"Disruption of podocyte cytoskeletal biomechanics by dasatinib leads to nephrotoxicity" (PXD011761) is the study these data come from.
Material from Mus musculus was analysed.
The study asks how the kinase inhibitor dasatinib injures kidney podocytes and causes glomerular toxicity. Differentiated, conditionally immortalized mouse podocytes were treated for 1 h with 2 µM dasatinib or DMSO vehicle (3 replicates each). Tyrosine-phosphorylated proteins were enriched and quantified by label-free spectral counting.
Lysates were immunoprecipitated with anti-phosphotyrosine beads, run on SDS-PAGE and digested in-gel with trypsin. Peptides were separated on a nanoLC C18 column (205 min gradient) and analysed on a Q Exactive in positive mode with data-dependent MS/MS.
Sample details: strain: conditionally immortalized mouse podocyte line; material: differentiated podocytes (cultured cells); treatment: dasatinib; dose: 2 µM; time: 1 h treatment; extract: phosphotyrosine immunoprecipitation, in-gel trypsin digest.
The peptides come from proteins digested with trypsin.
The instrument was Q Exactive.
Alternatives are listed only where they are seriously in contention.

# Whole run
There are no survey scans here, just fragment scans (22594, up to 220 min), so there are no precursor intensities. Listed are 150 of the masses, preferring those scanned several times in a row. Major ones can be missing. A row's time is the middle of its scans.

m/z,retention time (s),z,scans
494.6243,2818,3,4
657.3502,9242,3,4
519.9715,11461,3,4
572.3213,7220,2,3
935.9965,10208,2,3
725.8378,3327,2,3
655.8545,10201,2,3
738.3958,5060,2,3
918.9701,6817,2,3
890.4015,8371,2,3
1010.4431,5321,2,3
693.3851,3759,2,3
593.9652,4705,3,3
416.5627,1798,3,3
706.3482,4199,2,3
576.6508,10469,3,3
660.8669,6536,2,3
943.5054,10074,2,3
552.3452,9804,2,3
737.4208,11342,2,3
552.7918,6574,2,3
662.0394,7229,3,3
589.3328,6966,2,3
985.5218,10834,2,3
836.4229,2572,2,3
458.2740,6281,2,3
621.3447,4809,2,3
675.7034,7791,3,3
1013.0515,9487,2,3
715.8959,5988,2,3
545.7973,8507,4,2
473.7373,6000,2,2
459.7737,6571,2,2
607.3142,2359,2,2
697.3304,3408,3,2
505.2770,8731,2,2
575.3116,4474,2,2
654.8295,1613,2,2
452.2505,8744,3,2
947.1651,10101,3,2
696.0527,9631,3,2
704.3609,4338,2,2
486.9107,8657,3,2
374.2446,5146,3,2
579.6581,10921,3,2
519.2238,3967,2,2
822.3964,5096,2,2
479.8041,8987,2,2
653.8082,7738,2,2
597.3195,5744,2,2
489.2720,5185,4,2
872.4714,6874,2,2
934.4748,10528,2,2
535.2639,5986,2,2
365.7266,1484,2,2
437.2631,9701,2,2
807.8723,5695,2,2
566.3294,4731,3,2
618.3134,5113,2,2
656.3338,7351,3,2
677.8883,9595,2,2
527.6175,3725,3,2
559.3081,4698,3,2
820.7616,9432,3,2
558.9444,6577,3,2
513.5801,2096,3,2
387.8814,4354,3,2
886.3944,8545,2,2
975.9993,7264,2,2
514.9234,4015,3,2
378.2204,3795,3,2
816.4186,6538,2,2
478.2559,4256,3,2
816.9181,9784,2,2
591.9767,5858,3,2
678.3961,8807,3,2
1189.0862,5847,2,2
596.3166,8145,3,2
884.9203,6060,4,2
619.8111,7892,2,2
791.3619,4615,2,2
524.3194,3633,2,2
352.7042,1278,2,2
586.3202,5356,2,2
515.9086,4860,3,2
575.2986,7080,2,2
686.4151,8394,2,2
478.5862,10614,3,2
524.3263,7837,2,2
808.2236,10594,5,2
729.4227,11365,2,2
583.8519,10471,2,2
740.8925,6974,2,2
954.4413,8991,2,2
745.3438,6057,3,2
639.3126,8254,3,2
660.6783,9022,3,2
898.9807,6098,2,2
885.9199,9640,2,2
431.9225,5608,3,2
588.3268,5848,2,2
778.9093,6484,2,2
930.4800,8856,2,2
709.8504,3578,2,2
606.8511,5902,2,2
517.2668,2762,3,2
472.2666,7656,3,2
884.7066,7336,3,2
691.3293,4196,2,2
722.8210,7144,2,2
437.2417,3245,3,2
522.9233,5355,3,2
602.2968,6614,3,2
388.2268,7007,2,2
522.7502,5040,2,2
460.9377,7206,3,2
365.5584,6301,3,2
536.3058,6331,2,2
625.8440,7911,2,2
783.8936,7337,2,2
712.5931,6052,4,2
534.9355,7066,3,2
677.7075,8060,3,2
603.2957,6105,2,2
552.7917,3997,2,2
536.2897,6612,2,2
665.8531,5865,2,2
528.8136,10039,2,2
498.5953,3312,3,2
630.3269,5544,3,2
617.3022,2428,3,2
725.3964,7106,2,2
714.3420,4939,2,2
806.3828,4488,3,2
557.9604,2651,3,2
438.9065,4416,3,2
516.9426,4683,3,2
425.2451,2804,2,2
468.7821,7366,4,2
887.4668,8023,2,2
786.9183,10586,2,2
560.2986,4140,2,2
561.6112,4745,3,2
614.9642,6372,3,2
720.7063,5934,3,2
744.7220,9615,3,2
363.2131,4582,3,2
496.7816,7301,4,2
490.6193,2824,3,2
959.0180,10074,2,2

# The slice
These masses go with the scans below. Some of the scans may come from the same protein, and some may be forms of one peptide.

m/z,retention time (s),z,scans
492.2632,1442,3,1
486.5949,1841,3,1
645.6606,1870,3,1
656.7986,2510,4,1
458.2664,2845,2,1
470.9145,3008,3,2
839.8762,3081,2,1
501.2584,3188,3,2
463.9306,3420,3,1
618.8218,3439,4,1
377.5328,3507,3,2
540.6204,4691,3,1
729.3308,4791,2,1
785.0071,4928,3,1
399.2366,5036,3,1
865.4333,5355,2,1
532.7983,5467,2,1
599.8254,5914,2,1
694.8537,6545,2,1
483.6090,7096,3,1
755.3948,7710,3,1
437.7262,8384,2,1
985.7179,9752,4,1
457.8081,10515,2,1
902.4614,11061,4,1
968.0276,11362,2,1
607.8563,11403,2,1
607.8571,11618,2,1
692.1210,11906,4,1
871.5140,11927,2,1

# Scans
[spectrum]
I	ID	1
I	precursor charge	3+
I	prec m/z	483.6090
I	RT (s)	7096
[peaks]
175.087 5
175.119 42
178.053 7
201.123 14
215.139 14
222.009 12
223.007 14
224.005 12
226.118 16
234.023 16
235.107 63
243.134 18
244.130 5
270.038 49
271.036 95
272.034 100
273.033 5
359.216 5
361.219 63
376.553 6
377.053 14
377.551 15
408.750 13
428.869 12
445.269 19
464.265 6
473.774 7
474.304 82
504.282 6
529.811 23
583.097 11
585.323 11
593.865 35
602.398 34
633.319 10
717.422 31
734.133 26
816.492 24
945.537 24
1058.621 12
Explained peaks:
* 175.119 = y1
* 361.219 = y3
* 474.304 = y4
* 602.398 = y5
* 717.422 = y6
* 359.216 = y6^2
* 816.492 = y7
* 408.750 = y7^2
* 945.537 = y8
* 1058.621 = y9
* 529.811 = y9^2
* 593.865 = y10^2
* 445.269 = y11^3
* 504.282 = b4
* 633.319 = b5
* 464.265 = y8-H2O^2
* 244.130 = b4-NH3^2
* 235.107 = a2
* 201.123 = int LS
* 215.139 = int LE-CO
* 243.134 = int LE
Plausible peptides:
#1 DFKLEVDKLSVR (0.99)
From: Filamin A-interacting protein 1-like (Filip1l, Q6P6L0)

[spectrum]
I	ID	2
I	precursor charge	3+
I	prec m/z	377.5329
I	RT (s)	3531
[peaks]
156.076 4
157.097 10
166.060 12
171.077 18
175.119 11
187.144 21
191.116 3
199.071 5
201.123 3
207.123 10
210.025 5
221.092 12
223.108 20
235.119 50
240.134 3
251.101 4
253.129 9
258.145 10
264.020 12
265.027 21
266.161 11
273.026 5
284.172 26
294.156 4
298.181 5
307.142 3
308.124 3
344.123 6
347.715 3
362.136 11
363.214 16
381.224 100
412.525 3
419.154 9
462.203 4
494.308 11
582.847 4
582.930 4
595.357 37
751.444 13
Explained peaks:
* 284.172 = y2
* 381.224 = y3
* 191.116 = y3^2
* 494.308 = y4
* 595.357 = y5
* 298.181 = y5^2
* 347.715 = y6^2
* 751.444 = y7
* 266.161 = y2-H2O
* 363.214 = y3-H2O
* 199.071 = b2-H2O
* 362.136 = b3-H2O
* 419.154 = b4-H2O
* 157.097 = int GV
* 201.123 = int VT
* 207.123 = int PH-CO
* 221.092 = int YG
* 223.108 = int SY-CO
* 235.119 = int PH
* 240.134 = int GVT-H2O
* 251.101 = int SY
* 258.145 = int GVT
* 308.124 = int SYG
Plausible peptides:
#1 ESYGVTLPHK (0.99)
From: OCIA domain-containing protein 1 (Ociad1, Q9CRD0)

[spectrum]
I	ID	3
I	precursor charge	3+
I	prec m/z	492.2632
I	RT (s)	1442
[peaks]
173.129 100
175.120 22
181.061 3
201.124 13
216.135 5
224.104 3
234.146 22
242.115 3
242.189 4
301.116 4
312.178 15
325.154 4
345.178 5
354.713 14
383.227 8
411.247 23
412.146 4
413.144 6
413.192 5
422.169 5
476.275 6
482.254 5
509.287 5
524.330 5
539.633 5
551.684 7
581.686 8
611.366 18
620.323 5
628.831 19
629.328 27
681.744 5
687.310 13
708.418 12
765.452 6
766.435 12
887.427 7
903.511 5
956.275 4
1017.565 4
Explained peaks:
* 234.146 = y2
* 476.275 = y4
* 903.511 = y8
* 1017.565 = y9
* 509.287 = y9^2
* 201.124 = b2
* 216.135 = y2-H2O
* 345.178 = y3-H2O
* 628.831 = y11-H2O^2
* 629.328 = y11-NH3^2
* 173.129 = a2
* 242.189 = int LK
* 301.116 = int ENG
Plausible peptides:
#1 SIQENGELKIESK (0.90)
From: UDP-glucuronic acid decarboxylase 1 (Uxs1, Q91XL3)

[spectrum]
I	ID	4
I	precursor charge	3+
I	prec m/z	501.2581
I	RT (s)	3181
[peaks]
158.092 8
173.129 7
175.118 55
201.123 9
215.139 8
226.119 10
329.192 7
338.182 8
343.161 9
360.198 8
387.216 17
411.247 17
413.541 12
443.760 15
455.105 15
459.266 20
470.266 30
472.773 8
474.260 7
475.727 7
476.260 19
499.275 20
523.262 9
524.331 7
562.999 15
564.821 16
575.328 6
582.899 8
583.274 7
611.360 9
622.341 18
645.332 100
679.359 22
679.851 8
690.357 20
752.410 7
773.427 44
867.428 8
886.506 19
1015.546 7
Explained peaks:
* 175.118 = y1
* 459.266 = y4
* 645.332 = y6
* 773.427 = y7
* 387.216 = y7^2
* 886.506 = y8
* 443.760 = y8^2
* 1015.546 = y9
* 564.821 = y10^2
* 622.341 = y11^2
* 679.359 = y12^2
* 158.092 = y1-NH3
* 499.275 = y9-H2O^2
* 343.161 = int NDL
Plausible peptides:
#1 GSNDLEIKGEGNIR (0.99)
From: Collagen alpha-2(V) chain (Col5a2, Q3U962)

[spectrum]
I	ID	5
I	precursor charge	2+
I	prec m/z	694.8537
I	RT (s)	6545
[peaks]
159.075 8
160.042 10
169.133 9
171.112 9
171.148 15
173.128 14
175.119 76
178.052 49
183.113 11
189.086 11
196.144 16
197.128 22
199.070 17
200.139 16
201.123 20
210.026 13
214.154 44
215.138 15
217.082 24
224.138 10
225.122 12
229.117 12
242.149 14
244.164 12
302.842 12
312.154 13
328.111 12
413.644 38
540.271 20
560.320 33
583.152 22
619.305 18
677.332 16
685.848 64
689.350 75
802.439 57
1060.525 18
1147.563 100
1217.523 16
Explained peaks:
* 175.119 = y1
* 560.320 = y5
* 689.350 = y6
* 802.439 = y7
* 1060.525 = y9
* 1147.563 = y10
* 242.149 = b2
* 224.138 = b2-H2O
* 225.122 = b2-NH3
* 312.154 = b3-NH3
* 214.154 = a2
* 685.848 = precursor-H2O^2
* 173.128 = int LS-CO
* 183.113 = int LS-H2O
* 189.086 = int SE-CO
* 199.070 = int SE-H2O
* 201.123 = int LS
* 217.082 = int SE
Plausible peptides:
#1 QLSEELESLNAR (0.99)
From: Filamin A-interacting protein 1-like (Filip1l, Q6P6L0)

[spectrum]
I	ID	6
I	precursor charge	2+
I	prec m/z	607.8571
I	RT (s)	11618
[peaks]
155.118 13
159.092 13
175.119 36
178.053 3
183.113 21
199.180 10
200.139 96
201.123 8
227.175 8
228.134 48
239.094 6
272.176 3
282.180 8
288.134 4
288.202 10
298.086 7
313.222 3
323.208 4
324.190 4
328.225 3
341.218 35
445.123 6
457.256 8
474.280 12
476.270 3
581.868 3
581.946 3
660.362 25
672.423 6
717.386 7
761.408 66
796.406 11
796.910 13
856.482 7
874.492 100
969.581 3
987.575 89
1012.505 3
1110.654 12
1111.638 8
Explained peaks:
* 175.119 = y1
* 288.202 = y2
* 474.280 = y3
* 660.362 = y4
* 761.408 = y5
* 874.492 = y6
* 987.575 = y7
* 228.134 = b2
* 341.218 = b3
* 457.256 = y3-NH3
* 856.482 = y6-H2O
* 323.208 = b3-H2O
* 324.190 = b3-NH3
* 200.139 = a2
* 313.222 = a3
* 199.180 = int LL-CO
* 227.175 = int LL
* 288.134 = int TW
* 328.225 = int LLT
* 159.092 = Imm-W
Plausible peptides:
#1 NLLLTWWLR (0.99)
From: Platelet-derived growth factor D (Pdgfd, Q925I7)

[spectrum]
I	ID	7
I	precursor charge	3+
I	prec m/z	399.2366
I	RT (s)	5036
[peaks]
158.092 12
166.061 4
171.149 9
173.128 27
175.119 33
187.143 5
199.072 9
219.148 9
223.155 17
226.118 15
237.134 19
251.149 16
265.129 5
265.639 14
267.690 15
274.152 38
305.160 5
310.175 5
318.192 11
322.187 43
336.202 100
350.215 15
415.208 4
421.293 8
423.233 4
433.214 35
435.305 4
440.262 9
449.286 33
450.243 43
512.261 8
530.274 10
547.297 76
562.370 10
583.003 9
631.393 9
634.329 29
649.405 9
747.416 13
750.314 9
Explained peaks:
* 175.119 = y1
* 322.187 = y2
* 450.243 = y3
* 547.297 = y4
* 274.152 = y4^2
* 634.329 = y5
* 747.416 = y6
* 336.202 = b3
* 449.286 = b4
* 562.370 = b5
* 649.405 = b6
* 158.092 = y1-NH3
* 305.160 = y2-NH3
* 433.214 = y3-NH3
* 530.274 = y4-NH3
* 265.639 = y4-NH3^2
* 318.192 = b3-H2O
* 631.393 = b6-H2O
* 171.149 = a2
* 421.293 = a4
* 223.155 = int HI-CO
* 226.118 = int PQ
* 237.134 = int VH
* 251.149 = int HI
* 350.215 = int VHI
Plausible peptides:
#1 VVHIISPQFR (0.99)
From: FAT atypical cadherin 1 (Fat1, A0A1L1SQU7)

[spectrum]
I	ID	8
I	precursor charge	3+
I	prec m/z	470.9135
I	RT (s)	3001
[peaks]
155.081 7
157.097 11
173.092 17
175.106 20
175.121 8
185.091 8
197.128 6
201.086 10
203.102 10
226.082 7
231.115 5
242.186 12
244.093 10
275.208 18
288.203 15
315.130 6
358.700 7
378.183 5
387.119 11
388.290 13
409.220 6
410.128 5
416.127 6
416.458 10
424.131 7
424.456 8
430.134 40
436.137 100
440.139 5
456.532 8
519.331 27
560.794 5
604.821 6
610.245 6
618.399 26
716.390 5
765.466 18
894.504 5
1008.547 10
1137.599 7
Explained peaks:
* 275.208 = y2
* 388.290 = y3
* 519.331 = y4
* 618.399 = y5
* 765.466 = y6
* 894.504 = y7
* 1008.547 = y8
* 1137.599 = y9
* 604.821 = y10^2
* 203.102 = b2
* 560.794 = y9-NH3^2
* 185.091 = b2-H2O
* 175.106 = a2
* 315.130 = int AEN
* 378.183 = int FVM
Plausible peptides:
#1 TTAENEFVMLKK (0.99)
From: Keratin, type II cytoskeletal 5 (Krt5, Q922U2) (or a close relative), a common contaminant

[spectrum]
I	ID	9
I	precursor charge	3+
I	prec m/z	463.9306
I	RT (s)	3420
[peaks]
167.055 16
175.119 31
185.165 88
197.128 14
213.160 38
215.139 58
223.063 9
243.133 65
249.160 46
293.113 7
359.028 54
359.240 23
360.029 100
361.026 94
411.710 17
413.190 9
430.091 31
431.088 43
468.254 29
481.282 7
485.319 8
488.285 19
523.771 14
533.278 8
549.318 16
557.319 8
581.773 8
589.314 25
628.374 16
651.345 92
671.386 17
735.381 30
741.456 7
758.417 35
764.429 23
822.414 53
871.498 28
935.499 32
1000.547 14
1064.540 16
Explained peaks:
* 549.318 = y4
* 735.381 = y6
* 822.414 = y7
* 411.710 = y7^2
* 935.499 = y8
* 468.254 = y8^2
* 1064.540 = y9
* 589.314 = y10^2
* 213.160 = b2
* 485.319 = y4-CH4SO
* 671.386 = y6-CH4SO
* 758.417 = y7-CH4SO
* 871.498 = y8-CH4SO
* 1000.547 = y9-CH4SO
* 523.771 = y9-H2O^2
* 557.319 = y10-CH4SO^2
* 185.165 = a2
Plausible peptides:
#1 LVLELSGEM(ox)VRK (0.99)
From: NADH dehydrogenase [ubiquinone] iron-sulfur protein 2, mitochondrial (Ndufs2, Q91WD5)

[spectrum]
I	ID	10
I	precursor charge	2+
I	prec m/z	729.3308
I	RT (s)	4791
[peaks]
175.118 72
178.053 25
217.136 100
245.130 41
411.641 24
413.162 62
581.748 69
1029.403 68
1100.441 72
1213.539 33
Explained peaks:
* 175.118 = y1
* 1029.403 = y9
* 1100.441 = y10
* 1213.539 = y11
* 245.130 = b2
* 217.136 = a2
Plausible peptides:
#1 MLLASTSSDDFDR (0.90)
From: Pleckstrin homology like domain, family B, member 2 (Phldb2, D3Z069)

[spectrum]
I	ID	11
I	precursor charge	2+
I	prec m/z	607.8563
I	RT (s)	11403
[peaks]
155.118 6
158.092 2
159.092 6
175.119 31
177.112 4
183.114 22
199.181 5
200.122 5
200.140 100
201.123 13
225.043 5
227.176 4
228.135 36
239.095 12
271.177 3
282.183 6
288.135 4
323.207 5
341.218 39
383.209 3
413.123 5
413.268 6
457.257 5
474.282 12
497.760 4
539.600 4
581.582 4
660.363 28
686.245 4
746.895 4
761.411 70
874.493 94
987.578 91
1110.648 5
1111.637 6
Same precursor as scan 6, but 4 min earlier. Shared peaks include scan 6's b2, b3, y1, y3, y4, y5, y6 and y7.
Explained peaks:
* 175.119 = y1
* 474.282 = y3
* 660.363 = y4
* 761.411 = y5
* 874.493 = y6
* 987.578 = y7
* 228.135 = b2
* 341.218 = b3
* 158.092 = y1-NH3
* 271.177 = y2-NH3
* 457.257 = y3-NH3
* 323.207 = b3-H2O
* 200.140 = a2
* 199.181 = int LL-CO
* 227.176 = int LL
* 288.135 = int TW
* 159.092 = Imm-W
Plausible peptides:
#1 NLLLTWWLR (0.99)
From: Platelet-derived growth factor D (Pdgfd, Q925I7)

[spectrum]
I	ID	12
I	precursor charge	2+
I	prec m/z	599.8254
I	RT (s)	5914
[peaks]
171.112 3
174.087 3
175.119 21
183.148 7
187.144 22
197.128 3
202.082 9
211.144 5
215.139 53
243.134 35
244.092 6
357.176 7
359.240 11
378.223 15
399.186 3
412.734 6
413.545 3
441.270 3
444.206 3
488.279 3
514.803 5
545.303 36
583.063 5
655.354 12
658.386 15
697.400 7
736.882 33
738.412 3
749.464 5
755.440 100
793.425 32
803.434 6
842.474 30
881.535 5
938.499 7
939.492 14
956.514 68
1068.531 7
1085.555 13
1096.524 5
Explained peaks:
* 175.119 = y1
* 359.240 = y3
* 488.279 = y4
* 545.303 = y5
* 658.386 = y6
* 755.440 = y7
* 378.223 = y7^2
* 842.474 = y8
* 956.514 = y9
* 1085.555 = y10
* 243.134 = b2
* 357.176 = b3
* 444.206 = b4
* 738.412 = y7-NH3
* 412.734 = y8-H2O^2
* 938.499 = y9-H2O
* 939.492 = y9-NH3
* 1068.531 = y10-NH3
* 215.139 = a2
* 171.112 = int LG
* 174.087 = int NS-CO
* 183.148 = int PL-CO
* 202.082 = int NS
* 211.144 = int PL
* 244.092 = int EN
Plausible peptides:
#1 LENSPLGEALR (0.99)
From: OCIA domain-containing protein 1 (Ociad1, Q9CRD0)

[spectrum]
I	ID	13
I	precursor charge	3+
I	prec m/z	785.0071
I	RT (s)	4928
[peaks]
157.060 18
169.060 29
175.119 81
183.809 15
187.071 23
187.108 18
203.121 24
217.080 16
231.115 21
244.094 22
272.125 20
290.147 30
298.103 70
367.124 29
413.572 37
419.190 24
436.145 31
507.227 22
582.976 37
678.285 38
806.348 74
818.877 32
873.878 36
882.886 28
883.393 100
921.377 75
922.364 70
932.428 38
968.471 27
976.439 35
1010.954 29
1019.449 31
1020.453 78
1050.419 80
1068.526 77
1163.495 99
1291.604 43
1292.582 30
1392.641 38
Explained peaks:
* 175.119 = y1
* 290.147 = y2
* 419.190 = y3
* 678.285 = y5
* 806.348 = y6
* 921.377 = y7
* 1050.419 = y8
* 1163.495 = y9
* 1291.604 = y10
* 1392.641 = y11
* 882.886 = y14^2
* 932.428 = y15^2
* 1019.449 = y17^2
* 187.071 = b2
* 873.878 = y14-H2O^2
* 1010.954 = y17-NH3^2
* 169.060 = b2-H2O
* 298.103 = b3-H2O
* 187.108 = int SV
* 217.080 = int ES
* 244.094 = int EN
Plausible peptides:
#1 EGESSVENETKLEDQMQEDR (0.99)
From: Caveolae-associated protein 2 (Cavin2, Q63918)

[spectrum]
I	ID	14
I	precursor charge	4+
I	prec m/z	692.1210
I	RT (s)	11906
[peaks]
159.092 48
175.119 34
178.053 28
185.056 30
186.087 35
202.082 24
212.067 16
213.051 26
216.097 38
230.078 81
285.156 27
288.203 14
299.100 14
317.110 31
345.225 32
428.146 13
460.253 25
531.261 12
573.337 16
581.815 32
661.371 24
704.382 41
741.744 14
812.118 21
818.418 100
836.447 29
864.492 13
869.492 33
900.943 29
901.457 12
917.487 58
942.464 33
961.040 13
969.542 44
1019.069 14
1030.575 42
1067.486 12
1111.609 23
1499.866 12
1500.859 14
Explained peaks:
* 175.119 = y1
* 345.225 = y3
* 460.253 = y4
* 573.337 = y5
* 704.382 = y6
* 818.418 = y7
* 917.487 = y8
* 1030.575 = y9
* 1499.866 = y13
* 869.492 = y15^2
* 969.542 = y17^2
* 1019.069 = y18^2
* 1111.609 = y20^2
* 230.078 = b2
* 317.110 = b3
* 961.040 = y17-NH3^2
* 212.067 = b2-H2O
* 213.051 = b2-NH3
* 299.100 = b3-H2O
* 428.146 = b4-NH3
* 202.082 = a2
* 186.087 = int NA
* 216.097 = int SQ
* 285.156 = int VNA
* 1500.859 = y13 iso1
Plausible peptides:
#1 DNSQVNAVTVHTLLDKLVNMLDAVR (0.99)
From: Caveolae-associated protein 2 (Cavin2, Q63918)

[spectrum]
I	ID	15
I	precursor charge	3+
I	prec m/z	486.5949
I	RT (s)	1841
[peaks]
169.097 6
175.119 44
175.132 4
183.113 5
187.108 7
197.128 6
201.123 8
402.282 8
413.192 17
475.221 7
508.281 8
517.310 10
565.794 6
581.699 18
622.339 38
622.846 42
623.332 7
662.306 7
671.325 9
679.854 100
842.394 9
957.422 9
Explained peaks:
* 175.119 = y1
* 402.282 = y3
* 517.310 = y4
* 508.281 = y8^2
* 565.794 = y9^2
* 622.339 = y10^2
* 679.854 = y11^2
* 187.108 = a2
* 622.846 = y10^2 iso1
Plausible peptides:
#1 VDLDRLNDDVKR (0.99)
From: Platelet-derived growth factor D (Pdgfd, Q925I7)

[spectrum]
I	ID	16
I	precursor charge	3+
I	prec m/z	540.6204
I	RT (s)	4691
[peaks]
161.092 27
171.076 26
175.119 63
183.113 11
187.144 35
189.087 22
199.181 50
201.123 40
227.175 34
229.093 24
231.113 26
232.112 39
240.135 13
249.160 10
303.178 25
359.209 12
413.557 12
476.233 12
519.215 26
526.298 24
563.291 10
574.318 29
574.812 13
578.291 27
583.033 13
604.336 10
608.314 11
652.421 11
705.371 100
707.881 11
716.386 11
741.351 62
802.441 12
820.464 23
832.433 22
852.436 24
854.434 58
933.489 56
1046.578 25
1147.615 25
Explained peaks:
* 476.233 = y4
* 604.336 = y5
* 359.209 = y6^2
* 832.433 = y7
* 933.489 = y8
* 1046.578 = y9
* 1147.615 = y10
* 574.318 = y10^2
* 716.386 = y13^2
* 189.087 = b2
* 707.881 = y13-NH3^2
* 171.076 = b2-H2O
* 161.092 = a2
Plausible peptides:
#1 STQGVTLTDLKEAEK (0.99)
From: Protein phosphatase 1 regulatory subunit 12C (Ppp1r12c, Q3UMT1)

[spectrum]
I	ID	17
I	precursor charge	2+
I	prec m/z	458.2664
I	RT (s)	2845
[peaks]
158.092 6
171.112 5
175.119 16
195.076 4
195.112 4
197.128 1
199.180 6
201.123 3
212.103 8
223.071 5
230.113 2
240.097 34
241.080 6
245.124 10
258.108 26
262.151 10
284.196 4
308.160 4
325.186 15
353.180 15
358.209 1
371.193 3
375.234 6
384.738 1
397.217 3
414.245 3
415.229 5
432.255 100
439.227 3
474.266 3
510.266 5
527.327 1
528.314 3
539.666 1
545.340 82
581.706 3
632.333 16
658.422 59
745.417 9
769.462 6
Explained peaks:
* 175.119 = y1
* 262.151 = y2
* 375.234 = y3
* 432.255 = y4
* 545.340 = y5
* 658.422 = y6
* 258.108 = b2
* 371.193 = b3
* 158.092 = y1-NH3
* 245.124 = y2-NH3
* 358.209 = y3-NH3
* 414.245 = y4-H2O
* 415.229 = y4-NH3
* 527.327 = y5-H2O
* 528.314 = y5-NH3
* 769.462 = y7-NH3
* 384.738 = y7-H2O^2
* 240.097 = b2-H2O
* 241.080 = b2-NH3
* 353.180 = b3-H2O
* 230.113 = a2
* 171.112 = int IG
* 201.123 = int LS
* 284.196 = int IIG
Plausible peptides:
#1 EQIIGLSR (0.99)
From: Dystroglycan 1 (Dag1, Q62165)

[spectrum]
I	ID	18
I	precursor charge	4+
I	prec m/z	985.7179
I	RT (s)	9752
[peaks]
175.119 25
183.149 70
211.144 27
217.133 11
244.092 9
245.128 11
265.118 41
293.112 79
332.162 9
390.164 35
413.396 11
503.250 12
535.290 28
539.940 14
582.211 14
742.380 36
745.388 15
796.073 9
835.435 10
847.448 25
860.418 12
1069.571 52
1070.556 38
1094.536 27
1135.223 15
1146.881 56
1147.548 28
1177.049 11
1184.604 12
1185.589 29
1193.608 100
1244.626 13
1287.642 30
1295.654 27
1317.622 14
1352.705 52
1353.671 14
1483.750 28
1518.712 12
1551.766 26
Explained peaks:
* 175.119 = y1
* 745.388 = y6
* 1069.571 = y9
* 535.290 = y9^2
* 1295.654 = y11
* 1352.705 = y12
* 1551.766 = y14
* 1094.536 = y20^2
* 1193.608 = y22^2
* 796.073 = y22^3
* 1287.642 = y24^2
* 293.112 = b2
* 390.164 = b3
* 503.250 = b4
* 1184.604 = y22-H2O^2
* 265.118 = a2
* 183.149 = int PI-CO
* 211.144 = int PI
* 217.133 = int PF-CO
* 244.092 = int NE
* 245.128 = int PF
* 332.162 = int PFS
Plausible peptides:
#1 YEPIPFSASMNESTPTGITDHIAQGPEPNLEESPKR (0.90)
From: OCIA domain-containing protein 1 (Ociad1, Q9CRD0)

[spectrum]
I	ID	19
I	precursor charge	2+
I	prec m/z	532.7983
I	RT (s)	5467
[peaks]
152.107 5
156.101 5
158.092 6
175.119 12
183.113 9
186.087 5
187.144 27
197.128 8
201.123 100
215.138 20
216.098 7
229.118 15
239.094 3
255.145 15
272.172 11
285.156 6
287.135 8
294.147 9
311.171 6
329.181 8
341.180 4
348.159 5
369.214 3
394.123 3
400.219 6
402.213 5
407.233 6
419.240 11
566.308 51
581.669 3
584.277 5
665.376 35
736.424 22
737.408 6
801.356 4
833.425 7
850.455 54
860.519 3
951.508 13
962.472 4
Explained peaks:
* 175.119 = y1
* 272.172 = y2
* 419.240 = y3
* 566.308 = y4
* 665.376 = y5
* 850.455 = y7
* 951.508 = y8
* 215.138 = b2
* 329.181 = b3
* 400.219 = b4
* 158.092 = y1-NH3
* 255.145 = y2-NH3
* 402.213 = y3-NH3
* 833.425 = y7-NH3
* 197.128 = b2-H2O
* 311.171 = b3-H2O
* 187.144 = a2
* 186.087 = int NA
* 216.098 = int TN
* 285.156 = int NAV
* 287.135 = int TNA
Plausible peptides:
#1 LTNAVFFPR (0.99)
From: Platelet-derived growth factor D (Pdgfd, Q925I7)

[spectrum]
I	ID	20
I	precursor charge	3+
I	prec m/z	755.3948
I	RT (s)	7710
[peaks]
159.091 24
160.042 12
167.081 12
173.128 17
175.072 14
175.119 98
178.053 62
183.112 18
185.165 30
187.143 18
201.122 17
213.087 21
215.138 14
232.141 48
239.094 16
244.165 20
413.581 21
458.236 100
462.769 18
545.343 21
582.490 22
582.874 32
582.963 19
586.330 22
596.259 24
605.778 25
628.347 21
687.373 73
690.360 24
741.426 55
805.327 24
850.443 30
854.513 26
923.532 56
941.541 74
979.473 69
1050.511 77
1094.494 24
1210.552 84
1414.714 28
Explained peaks:
* 175.119 = y1
* 232.141 = y2
* 458.236 = y4
* 586.330 = y5
* 687.373 = y6
* 850.443 = y7
* 979.473 = y8
* 1050.511 = y9
* 1210.552 = y10
* 605.778 = y10^2
* 628.347 = b5
* 741.426 = b6
* 854.513 = b7
* 941.541 = b8
* 1414.714 = b12
* 923.532 = b8-H2O
* 462.769 = b8-NH3^2
* 173.128 = int LS-CO
* 183.112 = int LS-H2O
* 187.143 = int TI-CO
* 201.122 = int LS
* 215.138 = int TI
Plausible peptides:
#1 QRLETILSLC(cam)AEYTKPEGR (0.99)
From: Pleckstrin homology like domain, family B, member 2 (Phldb2, D3Z069)

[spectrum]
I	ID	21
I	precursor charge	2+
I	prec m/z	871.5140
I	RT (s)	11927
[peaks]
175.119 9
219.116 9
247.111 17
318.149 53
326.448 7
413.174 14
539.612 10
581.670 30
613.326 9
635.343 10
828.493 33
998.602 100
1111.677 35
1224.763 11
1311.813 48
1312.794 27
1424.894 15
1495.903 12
Explained peaks:
* 175.119 = y1
* 828.493 = y8
* 998.602 = y10
* 1111.677 = y11
* 1224.763 = y12
* 1311.813 = y13
* 1424.894 = y14
* 1495.903 = y15
* 247.111 = b2
* 318.149 = b3
* 613.326 = b6-H2O
* 219.116 = a2
Plausible peptides:
#1 M(ox)VALSLLGIGLALLGER (0.99)
From: Serum paraoxonase/arylesterase 2 (Pon2, Q62086)

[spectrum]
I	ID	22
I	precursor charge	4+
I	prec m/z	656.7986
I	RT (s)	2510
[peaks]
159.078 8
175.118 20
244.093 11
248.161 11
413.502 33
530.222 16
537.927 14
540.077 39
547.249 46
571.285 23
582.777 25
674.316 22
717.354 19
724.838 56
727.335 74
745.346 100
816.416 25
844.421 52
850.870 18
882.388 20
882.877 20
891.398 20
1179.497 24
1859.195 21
Explained peaks:
* 175.118 = y1
* 547.249 = y4
* 1179.497 = y9
* 571.285 = b5
* 745.346 = b7
* 844.421 = b8
* 530.222 = y4-NH3
* 882.388 = y14-NH3^2
* 727.335 = b7-H2O
* 717.354 = a7
* 244.093 = int EN
Plausible peptides:
#1 VREGESSVENETKLEDQM(ox)QEDR (0.90)
From: Caveolae-associated protein 2 (Cavin2, Q63918)

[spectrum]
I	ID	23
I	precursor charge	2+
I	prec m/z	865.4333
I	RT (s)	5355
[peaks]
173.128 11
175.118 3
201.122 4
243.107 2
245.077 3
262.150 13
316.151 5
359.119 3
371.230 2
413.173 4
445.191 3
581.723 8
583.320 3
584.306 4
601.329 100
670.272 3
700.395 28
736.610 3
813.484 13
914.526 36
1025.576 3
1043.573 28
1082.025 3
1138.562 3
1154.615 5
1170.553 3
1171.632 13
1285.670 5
Explained peaks:
* 175.118 = y1
* 1171.632 = y10
* 1285.670 = y11
* 445.191 = b3
* 1154.615 = y10-NH3
Plausible peptides:
#1 (pyro)-QFWNVPNAMSQLRR (0.60)
#2 none of these (0.40)
From: RBR-type E3 ubiquitin transferase (Arih1, H7BWY7), if the peptide is right

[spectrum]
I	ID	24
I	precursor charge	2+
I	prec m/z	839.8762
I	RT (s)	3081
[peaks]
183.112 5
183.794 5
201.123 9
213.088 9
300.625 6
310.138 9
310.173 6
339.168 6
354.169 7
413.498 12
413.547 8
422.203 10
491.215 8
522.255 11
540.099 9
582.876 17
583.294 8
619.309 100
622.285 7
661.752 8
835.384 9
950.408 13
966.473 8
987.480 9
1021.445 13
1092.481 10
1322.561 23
Explained peaks:
* 310.173 = y2
* 522.255 = y4
* 619.309 = y5
* 835.384 = y7
* 950.408 = y8
* 1021.445 = y9
* 1092.481 = y10
* 1322.561 = y12
* 339.168 = b3-H2O
* 201.123 = a2
* 213.088 = int PD
* 310.138 = int PPD
Plausible peptides:
#1 EVQTEAADSEPPDYK (0.99)
From: Filamin A-interacting protein 1-like (Filip1l, Q6P6L0)

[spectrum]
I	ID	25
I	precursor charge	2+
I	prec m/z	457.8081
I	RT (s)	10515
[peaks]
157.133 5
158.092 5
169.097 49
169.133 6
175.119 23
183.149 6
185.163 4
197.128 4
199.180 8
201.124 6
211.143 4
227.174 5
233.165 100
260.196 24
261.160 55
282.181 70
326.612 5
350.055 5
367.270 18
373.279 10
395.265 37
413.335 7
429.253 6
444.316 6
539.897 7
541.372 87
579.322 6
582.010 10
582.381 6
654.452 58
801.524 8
Explained peaks:
* 260.196 = y2
* 373.279 = y3
* 444.316 = y4
* 541.372 = y5
* 654.452 = y6
* 801.524 = y7
* 261.160 = b2
* 233.165 = a2
* 169.097 = int PA
* 183.149 = int LP-CO
* 199.180 = int IL-CO
* 211.143 = int LP
* 227.174 = int IL
* 282.181 = int LPA
* 395.265 = int LPAI
Plausible peptides:
#1 LFLPAILK (0.99)
From: Glucoside xylosyltransferase 2 (Gxylt2, Q810K9)

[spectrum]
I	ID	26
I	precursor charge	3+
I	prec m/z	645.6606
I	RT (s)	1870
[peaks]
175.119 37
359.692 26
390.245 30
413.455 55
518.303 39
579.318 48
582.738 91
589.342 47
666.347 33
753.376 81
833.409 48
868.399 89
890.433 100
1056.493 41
Explained peaks:
* 175.119 = y1
* 579.318 = y5
* 666.347 = y6
* 753.376 = y7
* 868.399 = y8
* 1056.493 = y10
Plausible peptides:
#1 VSTPKPATPSTDSSTTTTR (0.90)
From: Dystroglycan 1 (Dag1, Q62165)

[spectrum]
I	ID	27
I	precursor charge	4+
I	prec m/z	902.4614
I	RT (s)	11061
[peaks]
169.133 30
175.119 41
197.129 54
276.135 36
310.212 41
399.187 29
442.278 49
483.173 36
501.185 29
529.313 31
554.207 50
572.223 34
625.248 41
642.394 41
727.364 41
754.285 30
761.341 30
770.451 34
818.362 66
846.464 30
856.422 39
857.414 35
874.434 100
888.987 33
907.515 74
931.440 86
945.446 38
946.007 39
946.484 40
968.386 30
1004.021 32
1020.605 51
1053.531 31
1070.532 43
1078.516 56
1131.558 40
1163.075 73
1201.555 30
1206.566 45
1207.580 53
Explained peaks:
* 175.119 = y1
* 442.278 = y4
* 529.313 = y5
* 642.394 = y6
* 770.451 = y7
* 907.515 = y8
* 1020.605 = y9
* 888.987 = y17^2
* 946.007 = y18^2
* 1163.075 = y22^2
* 727.364 = b7
* 874.434 = b8
* 1070.532 = b10
* 856.422 = b8-H2O
* 857.414 = b8-NH3
* 1053.531 = b10-NH3
* 169.133 = int PV-CO
* 197.129 = int PV
* 310.212 = int PVL
* 399.187 = int PTEA
Plausible peptides:
#1 QLSPTEAFPVLVGDM(ox)DNSGSLNAQVIHQLSPGLR (0.90)
From: Mitochondrial import receptor subunit TOM40 homolog (Tomm40, Q9QYA2)

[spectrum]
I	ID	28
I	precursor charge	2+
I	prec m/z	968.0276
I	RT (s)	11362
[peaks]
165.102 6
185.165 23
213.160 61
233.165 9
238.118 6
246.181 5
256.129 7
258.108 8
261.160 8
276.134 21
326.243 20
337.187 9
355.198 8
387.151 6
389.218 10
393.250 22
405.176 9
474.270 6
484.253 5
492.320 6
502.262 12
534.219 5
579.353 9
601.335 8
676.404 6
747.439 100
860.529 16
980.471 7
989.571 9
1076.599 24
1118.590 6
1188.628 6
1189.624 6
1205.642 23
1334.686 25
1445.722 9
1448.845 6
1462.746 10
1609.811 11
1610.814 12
Explained peaks:
* 246.181 = y2
* 393.250 = y3
* 492.320 = y4
* 579.353 = y5
* 747.439 = y7
* 860.529 = y8
* 989.571 = y9
* 1076.599 = y10
* 1205.642 = y11
* 1334.686 = y12
* 1462.746 = y13
* 1609.811 = y14
* 213.160 = b2
* 326.243 = b3
* 1188.628 = b10
* 1445.722 = y13-NH3
* 185.165 = a2
* 233.165 = int IF-CO
* 238.118 = int PAS-H2O
* 256.129 = int PAS
* 258.108 = int QE
* 261.160 = int IF
* 276.134 = int FQ
* 355.198 = int PASV
* 387.151 = int QEE
* 389.218 = int IFQ
* 405.176 = int FQE
* 534.219 = int FQEE
* 601.335 = int PASVFV
* 1189.624 = b10 iso1
* 1610.814 = y14 iso1
Plausible peptides:
#1 VLIFQEESEIPASVFVK (0.99)
From: Caveolae-associated protein 2 (Cavin2, Q63918)

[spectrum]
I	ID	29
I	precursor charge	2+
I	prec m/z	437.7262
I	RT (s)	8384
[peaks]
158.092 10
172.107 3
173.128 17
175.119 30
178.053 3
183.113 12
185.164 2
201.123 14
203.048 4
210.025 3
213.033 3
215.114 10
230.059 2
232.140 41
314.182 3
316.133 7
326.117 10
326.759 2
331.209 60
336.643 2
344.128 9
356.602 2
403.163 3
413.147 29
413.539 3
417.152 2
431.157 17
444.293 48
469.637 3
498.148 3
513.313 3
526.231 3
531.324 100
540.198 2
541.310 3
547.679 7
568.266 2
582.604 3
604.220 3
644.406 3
Explained peaks:
* 175.119 = y1
* 331.209 = y3
* 444.293 = y4
* 316.133 = b2
* 431.157 = b3
* 158.092 = y1-NH3
* 314.182 = y3-NH3
* 541.310 = y5-H2O
* 413.147 = b3-H2O
* 526.231 = b4-H2O
* 403.163 = a3
Plausible peptides:
#1 WEDLGVR (0.85)
#2 none of these (0.15)
From: Vomeronasal 2, receptor 11 (Vmn2r11, E9Q4X4)

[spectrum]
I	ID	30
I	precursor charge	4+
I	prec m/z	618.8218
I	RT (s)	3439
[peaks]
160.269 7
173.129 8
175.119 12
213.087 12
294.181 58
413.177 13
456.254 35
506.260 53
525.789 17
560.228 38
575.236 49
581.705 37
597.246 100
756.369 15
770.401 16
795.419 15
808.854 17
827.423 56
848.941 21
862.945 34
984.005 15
Explained peaks:
* 294.181 = y2
* 506.260 = y4
* 456.254 = b4
* 756.369 = b7
* 770.401 = b14^2
* 827.423 = b15^2
* 862.945 = b16^2
* 984.005 = b18^2
* 213.087 = int PD
Plausible peptides:
#1 RIADENGKPRPAFSNALEPDFK (0.90)
From: Dystroglycan 1 (Dag1, Q62165)

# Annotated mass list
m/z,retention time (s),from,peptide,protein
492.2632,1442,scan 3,SIQENGELKIESK,Uxs1
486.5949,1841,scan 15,VDLDRLNDDVKR,Pdgfd
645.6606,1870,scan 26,VSTPKPATPSTDSSTTTTR,Dag1
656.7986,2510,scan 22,VREGESSVENETKLEDQM(ox)QEDR,Cavin2
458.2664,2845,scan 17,EQIIGLSR,Dag1
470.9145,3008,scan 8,TTAENEFVMLKK,"Krt5 (or a close relative), a contaminant"
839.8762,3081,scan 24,EVQTEAADSEPPDYK,Filip1l
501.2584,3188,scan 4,GSNDLEIKGEGNIR,Col5a2
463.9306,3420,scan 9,LVLELSGEM(ox)VRK,Ndufs2
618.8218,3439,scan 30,RIADENGKPRPAFSNALEPDFK,Dag1
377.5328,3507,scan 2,ESYGVTLPHK,Ociad1
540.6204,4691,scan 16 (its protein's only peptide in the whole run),STQGVTLTDLKEAEK,Ppp1r12c (rests on one peptide)
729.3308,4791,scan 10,MLLASTSSDDFDR,Phldb2
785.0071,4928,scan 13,EGESSVENETKLEDQMQEDR,Cavin2
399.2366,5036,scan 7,VVHIISPQFR,Fat1
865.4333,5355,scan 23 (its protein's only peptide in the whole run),(pyro)-QFWNVPNAMSQLRR (uncertain),"Arih1, if the peptide is right (rests on one peptide)"
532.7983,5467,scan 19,LTNAVFFPR,Pdgfd
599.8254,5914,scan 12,LENSPLGEALR,Ociad1
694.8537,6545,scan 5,QLSEELESLNAR,Filip1l
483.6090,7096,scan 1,DFKLEVDKLSVR,Filip1l
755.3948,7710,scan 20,QRLETILSLC(cam)AEYTKPEGR,Phldb2
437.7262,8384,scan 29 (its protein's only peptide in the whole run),WEDLGVR,Vmn2r11 (rests on one peptide)
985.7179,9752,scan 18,YEPIPFSASMNESTPTGITDHIAQGPEPNLEESPKR,Ociad1
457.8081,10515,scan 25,LFLPAILK,Gxylt2
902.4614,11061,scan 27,QLSPTEAFPVLVGDM(ox)DNSGSLNAQVIHQLSPGLR,Tomm40
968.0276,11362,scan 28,VLIFQEESEIPASVFVK,Cavin2
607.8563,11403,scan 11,NLLLTWWLR,Pdgfd
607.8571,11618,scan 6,NLLLTWWLR,Pdgfd
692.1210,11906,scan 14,DNSQVNAVTVHTLLDKLVNMLDAVR,Cavin2
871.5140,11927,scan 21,M(ox)VALSLLGIGLALLGER,Pon2

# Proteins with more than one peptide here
- Scans 1, 5 and 24: 3 peptides of Filamin A-interacting protein 1-like (Filip1l, Q6P6L0). These scans cover residues 410-421, 455-466 and 797-811 of its 1131 residues.
- Scans 2, 12 and 18: 3 peptides of OCIA domain-containing protein 1 (Ociad1, Q9CRD0). These scans cover residues 105-115, 161-196 and 210-219 of its 247 residues.
- Scans 6, 11, 15 and 19: 3 peptides of Platelet-derived growth factor D (Pdgfd, Q925I7). These scans cover residues 76-84, 258-269 and 287-295 of its 370 residues.
- Scans 10 and 20: 2 peptides of Pleckstrin homology like domain, family B, member 2 (Phldb2, D3Z069). These scans cover residues 385-397 and 489-507 of its 1131 residues.
- Scans 13, 14, 22 and 28: 4 peptides of Caveolae-associated protein 2 (Cavin2, Q63918). These scans cover residues 49-73, 157-173 and 302-323 of its 418 residues.
- Scans 17, 26 and 30: 3 peptides of Dystroglycan 1 (Dag1, Q62165). These scans cover residues 427-445 and 670-699 of its 893 residues.